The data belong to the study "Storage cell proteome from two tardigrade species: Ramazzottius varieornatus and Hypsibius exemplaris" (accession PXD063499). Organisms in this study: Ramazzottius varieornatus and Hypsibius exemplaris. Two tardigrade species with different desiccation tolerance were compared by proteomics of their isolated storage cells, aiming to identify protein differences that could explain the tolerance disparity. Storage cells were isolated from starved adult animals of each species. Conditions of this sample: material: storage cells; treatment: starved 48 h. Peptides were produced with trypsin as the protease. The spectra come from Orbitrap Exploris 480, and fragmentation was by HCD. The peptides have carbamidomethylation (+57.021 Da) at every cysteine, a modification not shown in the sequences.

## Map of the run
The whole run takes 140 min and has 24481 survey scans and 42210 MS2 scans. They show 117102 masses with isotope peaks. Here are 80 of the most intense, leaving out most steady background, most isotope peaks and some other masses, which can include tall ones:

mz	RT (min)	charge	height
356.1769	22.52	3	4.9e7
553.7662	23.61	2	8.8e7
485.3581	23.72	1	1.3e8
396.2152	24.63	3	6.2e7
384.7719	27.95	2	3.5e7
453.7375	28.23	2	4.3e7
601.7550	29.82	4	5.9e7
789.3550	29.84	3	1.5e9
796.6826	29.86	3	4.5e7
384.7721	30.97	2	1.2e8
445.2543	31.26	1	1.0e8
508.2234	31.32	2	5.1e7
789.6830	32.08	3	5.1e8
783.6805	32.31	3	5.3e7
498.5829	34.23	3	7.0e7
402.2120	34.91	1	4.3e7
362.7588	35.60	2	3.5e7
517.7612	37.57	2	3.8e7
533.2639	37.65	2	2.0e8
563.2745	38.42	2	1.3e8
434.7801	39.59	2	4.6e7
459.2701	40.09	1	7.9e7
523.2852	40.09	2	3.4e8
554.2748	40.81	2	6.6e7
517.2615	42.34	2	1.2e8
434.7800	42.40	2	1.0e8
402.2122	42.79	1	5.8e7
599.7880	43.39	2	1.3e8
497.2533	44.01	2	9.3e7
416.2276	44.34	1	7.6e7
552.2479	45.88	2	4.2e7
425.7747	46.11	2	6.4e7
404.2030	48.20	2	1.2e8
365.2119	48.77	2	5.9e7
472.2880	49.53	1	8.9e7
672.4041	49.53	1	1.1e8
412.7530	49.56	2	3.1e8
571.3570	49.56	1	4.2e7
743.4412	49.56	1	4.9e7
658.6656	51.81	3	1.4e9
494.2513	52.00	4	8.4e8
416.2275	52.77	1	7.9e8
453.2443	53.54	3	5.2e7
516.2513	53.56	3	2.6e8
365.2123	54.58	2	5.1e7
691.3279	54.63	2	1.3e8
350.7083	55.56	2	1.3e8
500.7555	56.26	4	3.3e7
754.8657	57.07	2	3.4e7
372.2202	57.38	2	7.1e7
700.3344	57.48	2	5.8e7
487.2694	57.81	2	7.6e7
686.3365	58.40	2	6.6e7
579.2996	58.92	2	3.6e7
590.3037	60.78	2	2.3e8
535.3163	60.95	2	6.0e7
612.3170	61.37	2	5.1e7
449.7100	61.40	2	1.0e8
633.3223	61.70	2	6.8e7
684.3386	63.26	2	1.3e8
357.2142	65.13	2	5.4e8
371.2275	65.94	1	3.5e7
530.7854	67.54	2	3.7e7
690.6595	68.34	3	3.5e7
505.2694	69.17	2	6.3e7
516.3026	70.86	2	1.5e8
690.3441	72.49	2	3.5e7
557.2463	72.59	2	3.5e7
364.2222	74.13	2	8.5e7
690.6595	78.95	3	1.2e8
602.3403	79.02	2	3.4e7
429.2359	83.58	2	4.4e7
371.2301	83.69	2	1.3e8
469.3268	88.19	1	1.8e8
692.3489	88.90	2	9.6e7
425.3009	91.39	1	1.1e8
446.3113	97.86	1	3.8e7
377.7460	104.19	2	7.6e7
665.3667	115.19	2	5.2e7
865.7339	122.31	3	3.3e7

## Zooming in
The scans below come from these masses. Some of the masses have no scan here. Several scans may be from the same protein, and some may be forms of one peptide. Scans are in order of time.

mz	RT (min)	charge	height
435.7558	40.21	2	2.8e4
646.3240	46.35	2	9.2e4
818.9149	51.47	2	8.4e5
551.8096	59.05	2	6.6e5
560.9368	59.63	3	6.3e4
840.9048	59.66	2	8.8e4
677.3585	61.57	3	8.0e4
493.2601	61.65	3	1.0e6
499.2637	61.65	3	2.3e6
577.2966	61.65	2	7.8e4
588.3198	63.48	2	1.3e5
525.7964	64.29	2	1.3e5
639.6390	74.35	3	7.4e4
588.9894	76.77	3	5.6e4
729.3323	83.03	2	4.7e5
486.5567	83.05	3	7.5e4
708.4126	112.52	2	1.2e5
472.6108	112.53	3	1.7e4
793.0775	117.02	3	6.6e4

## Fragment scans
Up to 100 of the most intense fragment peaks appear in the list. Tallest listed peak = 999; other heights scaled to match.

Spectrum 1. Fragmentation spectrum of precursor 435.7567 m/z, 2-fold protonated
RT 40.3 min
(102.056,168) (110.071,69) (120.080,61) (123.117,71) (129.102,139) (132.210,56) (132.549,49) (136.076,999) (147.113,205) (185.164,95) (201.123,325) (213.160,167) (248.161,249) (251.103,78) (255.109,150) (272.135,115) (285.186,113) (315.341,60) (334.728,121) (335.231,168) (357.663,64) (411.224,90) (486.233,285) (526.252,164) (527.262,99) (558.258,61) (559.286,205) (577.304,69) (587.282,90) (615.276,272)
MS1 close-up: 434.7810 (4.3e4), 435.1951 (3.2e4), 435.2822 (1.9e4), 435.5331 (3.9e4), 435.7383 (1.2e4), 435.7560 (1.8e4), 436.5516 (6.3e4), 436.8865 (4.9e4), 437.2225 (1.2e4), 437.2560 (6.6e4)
Interpreted peaks: none made
Possible peptides: unidentified

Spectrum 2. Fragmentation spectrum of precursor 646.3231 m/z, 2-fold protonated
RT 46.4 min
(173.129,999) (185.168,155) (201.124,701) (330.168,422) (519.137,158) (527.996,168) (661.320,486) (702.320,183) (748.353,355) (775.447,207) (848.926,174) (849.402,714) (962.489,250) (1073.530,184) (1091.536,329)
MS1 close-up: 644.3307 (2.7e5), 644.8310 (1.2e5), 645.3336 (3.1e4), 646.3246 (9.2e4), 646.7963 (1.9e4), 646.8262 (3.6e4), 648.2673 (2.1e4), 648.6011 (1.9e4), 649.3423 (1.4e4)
Interpreted peaks: 661.320 -> y6, 748.353 -> y7 +S, 849.402 -> y8 +T, 962.489 -> y9 +L, 1091.536 -> y10 +E, 201.124 -> b2 +SL, 330.168 -> b3 +E, 173.129 -> a2
Possible peptides:
- SLELTSGEEQAK: 0.90

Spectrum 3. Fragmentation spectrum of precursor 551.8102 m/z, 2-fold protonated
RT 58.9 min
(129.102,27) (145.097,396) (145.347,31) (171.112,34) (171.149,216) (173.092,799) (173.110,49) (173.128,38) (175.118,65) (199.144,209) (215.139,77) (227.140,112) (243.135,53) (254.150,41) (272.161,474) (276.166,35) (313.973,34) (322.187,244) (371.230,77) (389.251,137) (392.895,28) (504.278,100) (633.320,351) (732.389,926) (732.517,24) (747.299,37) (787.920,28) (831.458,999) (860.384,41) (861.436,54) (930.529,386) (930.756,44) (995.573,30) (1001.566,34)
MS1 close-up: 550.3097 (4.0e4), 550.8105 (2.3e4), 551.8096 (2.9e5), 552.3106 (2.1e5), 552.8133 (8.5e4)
Interpreted peaks: 175.118 -> y1 +R, 276.166 -> y2 +T, 389.251 -> y3 +I, 504.278 -> y4 +D, 633.320 -> y5 +E, 732.389 -> y6 +V, 831.458 -> y7 +V, 930.529 -> y8 +V, 1001.566 -> y9 +A, 173.092 -> b2 +TA, 272.161 -> b3 +V, 371.230 -> b4 +V, 254.150 -> b3-H2O, 145.097 -> a2, 171.112 -> internal AV, 171.149 -> internal VV-CO, 199.144 -> internal VV, 215.139 -> internal IT
Possible peptides:
- TAVVVEDITR: 0.99

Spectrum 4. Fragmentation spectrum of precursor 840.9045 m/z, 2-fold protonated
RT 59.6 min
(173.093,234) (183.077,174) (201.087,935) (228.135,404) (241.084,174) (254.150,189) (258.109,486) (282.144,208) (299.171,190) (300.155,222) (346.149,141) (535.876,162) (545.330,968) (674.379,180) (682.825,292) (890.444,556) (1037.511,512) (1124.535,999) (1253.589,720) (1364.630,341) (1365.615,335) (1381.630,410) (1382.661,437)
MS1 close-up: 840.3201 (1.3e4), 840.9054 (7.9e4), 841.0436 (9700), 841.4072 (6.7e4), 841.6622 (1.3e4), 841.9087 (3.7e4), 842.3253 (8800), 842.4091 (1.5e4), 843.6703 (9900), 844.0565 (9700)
Interpreted peaks: 545.330 -> y5, 674.379 -> y6 +E, 890.444 -> y8 +DT, 1037.511 -> y9 +F, 1124.535 -> y10 +S, 1253.589 -> y11 +E, 1381.630 -> y12 +Q, 201.087 -> b2 +EA, 300.155 -> b3 +V, 1364.630 -> y12-NH3, 682.825 -> y12-NH3 2+, 183.077 -> b2-H2O, 282.144 -> b3-H2O, 173.093 -> a2, 228.135 -> internal VQ, 258.109 -> internal QE, 299.171 -> internal AVQ
Possible peptides:
- EAVQESFDTEPTTVK: 0.99

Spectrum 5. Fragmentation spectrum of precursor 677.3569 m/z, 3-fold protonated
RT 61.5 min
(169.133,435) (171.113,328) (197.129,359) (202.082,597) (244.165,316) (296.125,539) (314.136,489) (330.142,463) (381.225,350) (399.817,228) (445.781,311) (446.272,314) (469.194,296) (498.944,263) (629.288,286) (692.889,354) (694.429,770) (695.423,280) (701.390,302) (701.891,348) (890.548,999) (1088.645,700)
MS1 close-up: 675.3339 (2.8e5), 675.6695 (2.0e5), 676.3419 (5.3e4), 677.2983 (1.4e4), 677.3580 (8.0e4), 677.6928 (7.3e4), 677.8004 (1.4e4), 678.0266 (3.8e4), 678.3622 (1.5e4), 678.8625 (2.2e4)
Interpreted peaks: 244.165 -> y2 +PK, 381.225 -> y3 +H, 694.429 -> y6 +ITV, 890.548 -> y8 +PV, 445.781 -> y8 2+, 1088.645 -> y10 +PT, 701.390 -> y13 2+ +PSE, 202.082 -> b2 +NS, 330.142 -> b4 +AG, 629.288 -> b7 +LGE, 169.133 -> internal PV-CO, 171.113 -> internal GL, 197.129 -> internal PV, 296.125 -> internal EPS-H2O, 314.136 -> internal EPS, 701.891 -> y13 2+ M+1
Possible peptides:
- NSAGLGEPSEPTPVITVHPK: 0.90

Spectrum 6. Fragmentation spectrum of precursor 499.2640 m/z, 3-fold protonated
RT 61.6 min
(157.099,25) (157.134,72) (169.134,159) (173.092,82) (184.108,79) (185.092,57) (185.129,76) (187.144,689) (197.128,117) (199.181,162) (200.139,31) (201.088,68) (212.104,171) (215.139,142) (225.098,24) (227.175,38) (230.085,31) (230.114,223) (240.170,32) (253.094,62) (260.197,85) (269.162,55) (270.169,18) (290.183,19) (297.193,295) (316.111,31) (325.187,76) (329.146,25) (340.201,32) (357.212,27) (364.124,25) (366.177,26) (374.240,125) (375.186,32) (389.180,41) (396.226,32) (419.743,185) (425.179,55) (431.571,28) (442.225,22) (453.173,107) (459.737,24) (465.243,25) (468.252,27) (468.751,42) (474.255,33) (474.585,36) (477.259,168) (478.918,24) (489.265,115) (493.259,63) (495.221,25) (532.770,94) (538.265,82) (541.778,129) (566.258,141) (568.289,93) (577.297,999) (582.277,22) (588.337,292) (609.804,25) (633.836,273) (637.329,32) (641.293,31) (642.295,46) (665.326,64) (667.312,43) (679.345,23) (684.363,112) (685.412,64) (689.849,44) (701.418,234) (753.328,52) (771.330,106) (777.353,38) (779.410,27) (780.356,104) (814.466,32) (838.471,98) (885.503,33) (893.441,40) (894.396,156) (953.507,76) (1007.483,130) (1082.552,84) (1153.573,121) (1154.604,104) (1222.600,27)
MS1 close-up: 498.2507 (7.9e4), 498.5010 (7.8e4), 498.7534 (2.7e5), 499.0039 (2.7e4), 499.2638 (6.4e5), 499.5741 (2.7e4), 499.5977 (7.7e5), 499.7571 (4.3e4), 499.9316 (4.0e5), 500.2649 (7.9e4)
Interpreted peaks: 260.197 -> y2 +LK, 374.240 -> y3 +N, 489.265 -> y4 +D, 588.337 -> y5 +V, 701.418 -> y6 +L, 838.471 -> y7 +H, 419.743 -> y7 2+, 953.507 -> y8 +D, 477.259 -> y8 2+, 1082.552 -> y9 +E, 541.778 -> y9 2+, 1153.573 -> y10 +A, 577.297 -> y10 2+, 633.836 -> y11 2+ +I, 684.363 -> y12 2+ +T, 230.114 -> b3 +GAT, 357.212 -> y3-NH3, 468.252 -> y8-H2O 2+, 532.770 -> y9-H2O 2+, 568.289 -> y10-H2O 2+, 212.104 -> b3-H2O, 325.187 -> b4-H2O, 396.226 -> b5-H2O, 777.353 -> b8-H2O, 389.180 -> b8-H2O 2+, 493.259 -> precursor-H2O 3+, 157.134 -> internal IA-CO, 173.092 -> internal AT, 185.129 -> internal IA, 187.144 -> internal TI-CO, 197.128 -> internal TI-H2O, 201.088 -> internal AE, 215.139 -> internal TI, 225.098 -> internal DH-CO, 253.094 -> internal DH, 329.146 -> internal VDN, 366.177 -> internal DHL, 453.173 -> internal AEDH, 465.243 -> internal DHLV, 495.221 -> internal EDHL
Possible peptides:
- GATIAEDHLVDNLK: 0.99

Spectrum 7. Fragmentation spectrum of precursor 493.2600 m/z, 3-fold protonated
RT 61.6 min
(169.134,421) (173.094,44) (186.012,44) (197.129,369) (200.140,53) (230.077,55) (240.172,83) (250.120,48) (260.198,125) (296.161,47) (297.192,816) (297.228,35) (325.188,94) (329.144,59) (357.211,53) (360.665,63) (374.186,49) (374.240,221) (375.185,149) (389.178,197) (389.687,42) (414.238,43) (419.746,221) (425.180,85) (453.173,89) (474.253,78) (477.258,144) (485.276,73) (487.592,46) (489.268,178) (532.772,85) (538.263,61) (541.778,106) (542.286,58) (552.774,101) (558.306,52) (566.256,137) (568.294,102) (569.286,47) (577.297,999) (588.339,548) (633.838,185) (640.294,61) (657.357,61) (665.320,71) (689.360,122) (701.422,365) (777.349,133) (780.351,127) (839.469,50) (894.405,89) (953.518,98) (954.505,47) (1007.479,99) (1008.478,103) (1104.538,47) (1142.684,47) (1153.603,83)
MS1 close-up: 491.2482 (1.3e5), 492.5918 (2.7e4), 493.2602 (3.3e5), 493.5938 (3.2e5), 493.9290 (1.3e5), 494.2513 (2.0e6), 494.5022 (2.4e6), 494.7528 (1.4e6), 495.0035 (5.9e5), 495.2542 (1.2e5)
Relative to scan 6, the neutral mass is about 18.01 Da lighter. Recurring here: that scan's y5, y6, y7 2+, y8, y8 2+, y9 2+, y10 2+ and y11 2+.
Interpreted peaks: 260.198 -> y2 +LK, 374.240 -> y3 +N, 489.268 -> y4 +D, 588.339 -> y5 +V, 701.422 -> y6 +L, 419.746 -> y7 2+ +H, 953.518 -> y8 +D, 477.258 -> y8 2+, 541.778 -> y9 2+ +E, 1153.603 -> y10 +A, 577.297 -> y10 2+, 633.838 -> y11 2+ +I, 474.253 -> y13 3+ +AT(-h2o), 325.188 -> b4, 640.294 -> b7 +AED, 777.349 -> b8 +H, 389.178 -> b8 2+, 1104.538 -> b11 +LVD, 552.774 -> b11 2+, 357.211 -> y3-NH3, 532.772 -> y9-H2O 2+, 568.294 -> y10-H2O 2+, 297.192 -> a4, 487.592 -> precursor-NH3 3+, 169.134 -> internal T(-h2o)I-CO, 197.129 -> internal T(-h2o)I, 230.077 -> internal DN, 453.173 -> internal AEDH
Possible peptides:
- GAT(-h2o)IAEDHLVDNLK: 0.85

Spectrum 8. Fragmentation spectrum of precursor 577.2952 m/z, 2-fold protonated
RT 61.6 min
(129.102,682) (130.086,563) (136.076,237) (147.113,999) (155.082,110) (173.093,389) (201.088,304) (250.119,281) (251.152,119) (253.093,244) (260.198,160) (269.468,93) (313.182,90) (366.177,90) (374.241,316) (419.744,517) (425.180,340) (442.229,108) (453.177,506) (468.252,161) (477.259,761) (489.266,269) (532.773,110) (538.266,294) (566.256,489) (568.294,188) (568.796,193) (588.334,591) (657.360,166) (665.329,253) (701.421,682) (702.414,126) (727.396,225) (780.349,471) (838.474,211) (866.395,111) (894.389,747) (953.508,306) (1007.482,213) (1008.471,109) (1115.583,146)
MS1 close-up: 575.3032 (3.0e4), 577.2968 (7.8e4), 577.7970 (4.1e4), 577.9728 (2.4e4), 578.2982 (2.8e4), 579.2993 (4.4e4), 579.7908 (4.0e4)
Relative to scan 6, the neutral mass is about 342.19 Da lighter. The two peak together, so the shorter may have broken off the longer in the ion source. Shared peaks include scan 6's y3, y4, y5, y6, y7, y7 2+, y8 and y8 2+.
Interpreted peaks: 147.113 -> y1 +K, 260.198 -> y2 +L, 374.241 -> y3 +N, 489.266 -> y4 +D, 588.334 -> y5 +V, 701.421 -> y6 +L, 838.474 -> y7 +H, 419.744 -> y7 2+, 953.508 -> y8 +D, 477.259 -> y8 2+, 201.088 -> b2 +AE, 453.177 -> b4 +DH, 566.256 -> b5 +L, 665.329 -> b6 +V, 780.349 -> b7 +D, 894.389 -> b8 +N, 1007.482 -> b9 +L, 129.102 -> y1-H2O, 130.086 -> y1-NH3, 468.252 -> y8-H2O 2+, 532.773 -> y9-H2O 2+, 173.093 -> a2, 425.180 -> a4, 538.266 -> a5, 568.294 -> precursor-H2O 2+, 251.152 -> internal HL, 253.093 -> internal DH, 366.177 -> internal DHL, 442.229 -> internal LVDN, 568.796 -> precursor-H2O 2+ M+1
Possible peptides:
- AEDHLVDNLK: 0.99

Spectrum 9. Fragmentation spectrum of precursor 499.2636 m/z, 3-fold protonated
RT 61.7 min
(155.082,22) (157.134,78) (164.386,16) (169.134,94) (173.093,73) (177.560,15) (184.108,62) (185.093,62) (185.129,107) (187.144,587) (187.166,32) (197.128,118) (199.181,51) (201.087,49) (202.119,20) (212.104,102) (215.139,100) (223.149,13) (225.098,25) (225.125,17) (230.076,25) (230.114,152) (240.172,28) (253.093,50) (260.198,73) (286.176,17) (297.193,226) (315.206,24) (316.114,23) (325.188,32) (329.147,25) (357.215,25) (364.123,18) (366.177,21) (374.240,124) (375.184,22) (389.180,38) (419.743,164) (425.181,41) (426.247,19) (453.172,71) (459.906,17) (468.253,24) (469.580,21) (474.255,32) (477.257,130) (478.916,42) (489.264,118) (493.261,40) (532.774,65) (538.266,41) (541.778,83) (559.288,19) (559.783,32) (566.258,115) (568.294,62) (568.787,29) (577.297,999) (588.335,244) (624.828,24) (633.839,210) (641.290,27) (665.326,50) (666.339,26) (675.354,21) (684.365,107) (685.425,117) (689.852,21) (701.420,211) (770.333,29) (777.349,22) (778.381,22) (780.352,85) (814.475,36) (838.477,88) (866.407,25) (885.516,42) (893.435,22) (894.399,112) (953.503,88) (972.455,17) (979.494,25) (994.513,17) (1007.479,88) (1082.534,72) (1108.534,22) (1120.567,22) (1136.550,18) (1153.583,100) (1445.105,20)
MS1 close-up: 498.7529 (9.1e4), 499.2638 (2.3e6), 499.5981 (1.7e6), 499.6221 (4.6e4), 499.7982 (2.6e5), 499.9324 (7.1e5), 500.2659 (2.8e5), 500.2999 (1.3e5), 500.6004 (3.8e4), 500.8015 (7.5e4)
Same precursor as scan 6 and at about the same time. Recurring here: scan 6's y7 2+, y8, y8 2+, y9 2+, y10, y10 2+, y11 2+ and y12 2+.
Interpreted peaks: 260.198 -> y2 +LK, 374.240 -> y3 +N, 489.264 -> y4 +D, 588.335 -> y5 +V, 701.420 -> y6 +L, 838.477 -> y7 +H, 419.743 -> y7 2+, 953.503 -> y8 +D, 477.257 -> y8 2+, 541.778 -> y9 2+ +E, 1153.583 -> y10 +A, 577.297 -> y10 2+, 633.839 -> y11 2+ +I, 684.365 -> y12 2+ +T, 230.114 -> b3 +GAT, 357.215 -> y3-NH3, 468.253 -> y8-H2O 2+, 532.774 -> y9-H2O 2+, 1136.550 -> y10-NH3, 568.294 -> y10-H2O 2+, 568.787 -> y10-NH3 2+, 624.828 -> y11-H2O 2+, 675.354 -> y12-H2O 2+, 212.104 -> b3-H2O, 325.188 -> b4-H2O, 777.349 -> b8-H2O, 389.180 -> b8-H2O 2+, 666.339 -> b13-H2O 2+, 202.119 -> a3, 493.261 -> precursor-H2O 3+, 155.082 -> internal AT-H2O, 157.134 -> internal IA-CO, 173.093 -> internal AT, 185.129 -> internal IA, 187.144 -> internal TI-CO, 197.128 -> internal TI-H2O, 201.087 -> internal AE, 215.139 -> internal TI, 225.098 -> internal DH-CO, 230.076 -> internal DN, 253.093 -> internal DH, 286.176 -> internal ATI, 316.114 -> internal AED, 329.147 -> internal VDN, 366.177 -> internal DHL, 453.172 -> internal AEDH
Possible peptides:
- GATIAEDHLVDNLK: 0.99

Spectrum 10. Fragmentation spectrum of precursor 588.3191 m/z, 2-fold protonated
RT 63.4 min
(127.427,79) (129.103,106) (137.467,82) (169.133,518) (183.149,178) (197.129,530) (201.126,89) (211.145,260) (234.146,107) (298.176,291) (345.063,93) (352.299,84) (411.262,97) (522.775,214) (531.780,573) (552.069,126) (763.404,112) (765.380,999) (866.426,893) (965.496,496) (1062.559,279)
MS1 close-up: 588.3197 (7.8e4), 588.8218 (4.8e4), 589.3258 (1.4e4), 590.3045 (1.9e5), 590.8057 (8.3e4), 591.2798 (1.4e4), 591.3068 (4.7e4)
Interpreted peaks: 234.146 -> y2 +SK, 765.380 -> y7, 866.426 -> y8 +T, 965.496 -> y9 +V, 1062.559 -> y10 +P, 531.780 -> y10 2+, 211.145 -> b2 +IP, 411.262 -> b4 +VT, 129.103 -> y1-H2O, 522.775 -> y10-H2O 2+, 183.149 -> a2, 169.133 -> internal PV-CO, 197.129 -> internal PV, 201.126 -> internal VT, 298.176 -> internal PVT
Possible peptides:
- IPVTPSEAFSK: 0.99

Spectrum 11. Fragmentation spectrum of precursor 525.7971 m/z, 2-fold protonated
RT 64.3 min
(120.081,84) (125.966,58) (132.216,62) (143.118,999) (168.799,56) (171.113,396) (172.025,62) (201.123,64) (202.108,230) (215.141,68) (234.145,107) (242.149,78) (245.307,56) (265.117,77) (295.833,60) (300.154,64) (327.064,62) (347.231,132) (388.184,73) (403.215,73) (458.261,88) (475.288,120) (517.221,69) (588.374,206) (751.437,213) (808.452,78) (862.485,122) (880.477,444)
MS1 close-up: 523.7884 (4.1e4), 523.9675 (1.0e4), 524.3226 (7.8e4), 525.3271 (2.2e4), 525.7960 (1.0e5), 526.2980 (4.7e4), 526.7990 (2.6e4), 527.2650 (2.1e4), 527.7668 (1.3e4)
Interpreted peaks: 234.145 -> y2 +SK, 347.231 -> y3 +L, 475.288 -> y4 +Q, 588.374 -> y5 +L, 751.437 -> y6 +Y, 880.477 -> y7 +E, 171.113 -> b2 +AV, 300.154 -> b3 +E, 458.261 -> y4-NH3, 143.118 -> a2, 201.123 -> internal LS, 242.149 -> internal LQ
Possible peptides:
- AVEYLQLSK: 0.99

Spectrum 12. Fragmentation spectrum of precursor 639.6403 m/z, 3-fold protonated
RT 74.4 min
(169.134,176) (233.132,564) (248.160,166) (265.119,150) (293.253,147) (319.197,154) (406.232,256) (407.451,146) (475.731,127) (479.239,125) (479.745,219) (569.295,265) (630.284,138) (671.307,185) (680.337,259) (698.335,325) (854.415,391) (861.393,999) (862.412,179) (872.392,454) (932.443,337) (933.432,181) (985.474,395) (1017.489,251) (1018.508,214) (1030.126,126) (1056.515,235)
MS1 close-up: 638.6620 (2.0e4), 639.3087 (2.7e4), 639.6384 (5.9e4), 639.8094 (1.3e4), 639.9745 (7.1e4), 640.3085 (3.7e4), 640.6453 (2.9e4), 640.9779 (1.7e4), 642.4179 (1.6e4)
Interpreted peaks: 248.160 -> y2 +TK, 319.197 -> y3 +A, 406.232 -> y4 +S, 569.295 -> y5 +Y, 698.335 -> y6 +E, 861.393 -> y7 +Y, 932.443 -> y8 +A, 671.307 -> b6, 872.392 -> b8 +SN, 985.474 -> b9 +L, 1056.515 -> b10 +A, 680.337 -> y6-H2O
Possible peptides:
- ATDFHVSNLAYEYSATK: 0.99

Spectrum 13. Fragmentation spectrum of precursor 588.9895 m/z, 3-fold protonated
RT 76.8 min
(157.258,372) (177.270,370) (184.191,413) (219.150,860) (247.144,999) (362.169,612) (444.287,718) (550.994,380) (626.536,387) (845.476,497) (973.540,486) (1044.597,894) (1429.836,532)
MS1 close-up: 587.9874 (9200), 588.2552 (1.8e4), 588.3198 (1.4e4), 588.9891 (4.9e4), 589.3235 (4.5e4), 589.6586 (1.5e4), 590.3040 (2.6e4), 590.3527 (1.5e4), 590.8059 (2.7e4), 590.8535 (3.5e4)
Interpreted peaks: 444.287 -> y4, 845.476 -> y8, 973.540 -> y9 +Q, 247.144 -> b2 +VF, 219.150 -> a2, 362.169 -> internal FVD
Possible peptides:
- VFVDFIAQSDAKPTVK: 0.90

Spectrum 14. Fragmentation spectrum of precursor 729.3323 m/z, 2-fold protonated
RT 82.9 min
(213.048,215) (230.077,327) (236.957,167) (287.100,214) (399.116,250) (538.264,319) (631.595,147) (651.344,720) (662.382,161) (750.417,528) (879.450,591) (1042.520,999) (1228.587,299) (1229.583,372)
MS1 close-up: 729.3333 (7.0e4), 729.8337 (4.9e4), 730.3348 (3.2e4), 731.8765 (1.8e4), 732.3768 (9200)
Interpreted peaks: 538.264 -> y4, 651.344 -> y5 +I, 750.417 -> y6 +V, 879.450 -> y7 +E, 1042.520 -> y8 +Y, 1228.587 -> y10 +GE, 230.077 -> b2 +DN, 287.100 -> b3 +G, 213.048 -> b2-NH3, 399.116 -> b4-NH3, 1229.583 -> y10 M+1
Possible peptides:
- DNGEYEVIEAYR: 0.99

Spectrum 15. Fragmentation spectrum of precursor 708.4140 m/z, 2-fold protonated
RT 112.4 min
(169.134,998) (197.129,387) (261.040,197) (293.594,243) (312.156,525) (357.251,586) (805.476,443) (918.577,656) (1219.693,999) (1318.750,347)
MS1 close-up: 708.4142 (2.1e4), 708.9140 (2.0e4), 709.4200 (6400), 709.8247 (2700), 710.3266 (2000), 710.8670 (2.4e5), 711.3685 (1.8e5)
Interpreted peaks: 357.251 -> y3 +PLK, 805.476 -> y7, 918.577 -> y8 +L, 1219.693 -> y11 +DSV, 1318.750 -> y12 +V, 197.129 -> b2 +PV, 312.156 -> b3 +D, 169.134 -> a2
Possible peptides:
- PVDSVLSLTFPLK: 0.99

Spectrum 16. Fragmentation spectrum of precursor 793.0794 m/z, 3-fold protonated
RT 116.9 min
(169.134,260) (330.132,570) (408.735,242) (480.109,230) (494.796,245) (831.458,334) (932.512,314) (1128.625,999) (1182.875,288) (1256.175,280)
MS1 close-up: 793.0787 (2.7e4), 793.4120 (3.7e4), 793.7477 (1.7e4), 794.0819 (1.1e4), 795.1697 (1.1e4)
Interpreted peaks: 831.458 -> y7, 932.512 -> y8 +T, 1128.625 -> y10 +PV, 330.132 -> b3 +DDV
Possible peptides:
- DDVFITTTEQVPVTSVVELER: 0.60

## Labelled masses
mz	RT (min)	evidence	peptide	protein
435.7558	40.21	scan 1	unknown	-
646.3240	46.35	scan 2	SLELTSGEEQAK	Titin (A0A1W0X1W9)
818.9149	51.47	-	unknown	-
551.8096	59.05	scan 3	TAVVVEDITR	Uncharacterized protein (A0A1W0XAJ1)
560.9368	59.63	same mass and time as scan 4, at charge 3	EAVQESFDTEPTTVK	Uncharacterized protein (A0A1W0XAJ1)
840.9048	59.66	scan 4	EAVQESFDTEPTTVK	Uncharacterized protein (A0A1W0XAJ1)
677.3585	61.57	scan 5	NSAGLGEPSEPTPVITVHPK	Titin (A0A1W0X1W9)
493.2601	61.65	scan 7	GAT(-h2o)IAEDHLVDNLK	glutamate dehydrogenase [NAD(P)(+)] (A0A1W0WTA7)
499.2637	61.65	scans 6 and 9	GATIAEDHLVDNLK	glutamate dehydrogenase [NAD(P)(+)] (A0A1W0WTA7)
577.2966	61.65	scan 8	AEDHLVDNLK	glutamate dehydrogenase [NAD(P)(+)] (A0A1W0WTA7)
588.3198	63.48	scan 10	IPVTPSEAFSK	glutamate dehydrogenase [NAD(P)(+)] (A0A1W0WTA7)
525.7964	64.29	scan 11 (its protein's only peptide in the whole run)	AVEYLQLSK	AP-2 complex subunit alpha (A0A1W0WBT4) (rests on one peptide)
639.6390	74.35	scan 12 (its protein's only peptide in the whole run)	ATDFHVSNLAYEYSATK	NYN domain-containing protein (A0A1W0X243) (rests on one peptide)
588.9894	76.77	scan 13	VFVDFIAQSDAKPTVK	Titin (A0A1W0X1W9)
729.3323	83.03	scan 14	DNGEYEVIEAYR	glutamate dehydrogenase [NAD(P)(+)] (A0A1W0WTA7)
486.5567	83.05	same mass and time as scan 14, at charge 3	DNGEYEVIEAYR	glutamate dehydrogenase [NAD(P)(+)] (A0A1W0WTA7)
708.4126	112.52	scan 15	PVDSVLSLTFPLK	glutamate dehydrogenase [NAD(P)(+)] (A0A1W0WTA7)
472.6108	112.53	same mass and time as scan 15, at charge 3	PVDSVLSLTFPLK	glutamate dehydrogenase [NAD(P)(+)] (A0A1W0WTA7)
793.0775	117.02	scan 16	DDVFITTTEQVPVTSVVELER (uncertain)	Uncharacterized protein (A0A1W0XAJ1), if the peptide is right

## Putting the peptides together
- Scans 2, 5 and 13: 3 peptides of Titin (BV898_04796, A0A1W0X1W9). These scans cover residues 720-735, 4861-4872 and 5787-5806 of its 7623 residues.
- Scans 3 and 4: 2 peptides of Uncharacterized protein (BV898_01950, A0A1W0XAJ1). These scans cover residues 116-125 and 158-172 of its 204 residues. Scan 16 may belong here too.
- Scans 6, 7, 8, 9, 10, 14 and 15: 5 peptides of glutamate dehydrogenase [NAD(P)(+)] (BV898_07445, A0A1W0WTA7). These scans cover residues 85-98, 119-131, 133-144 and 494-504 of its 567 residues.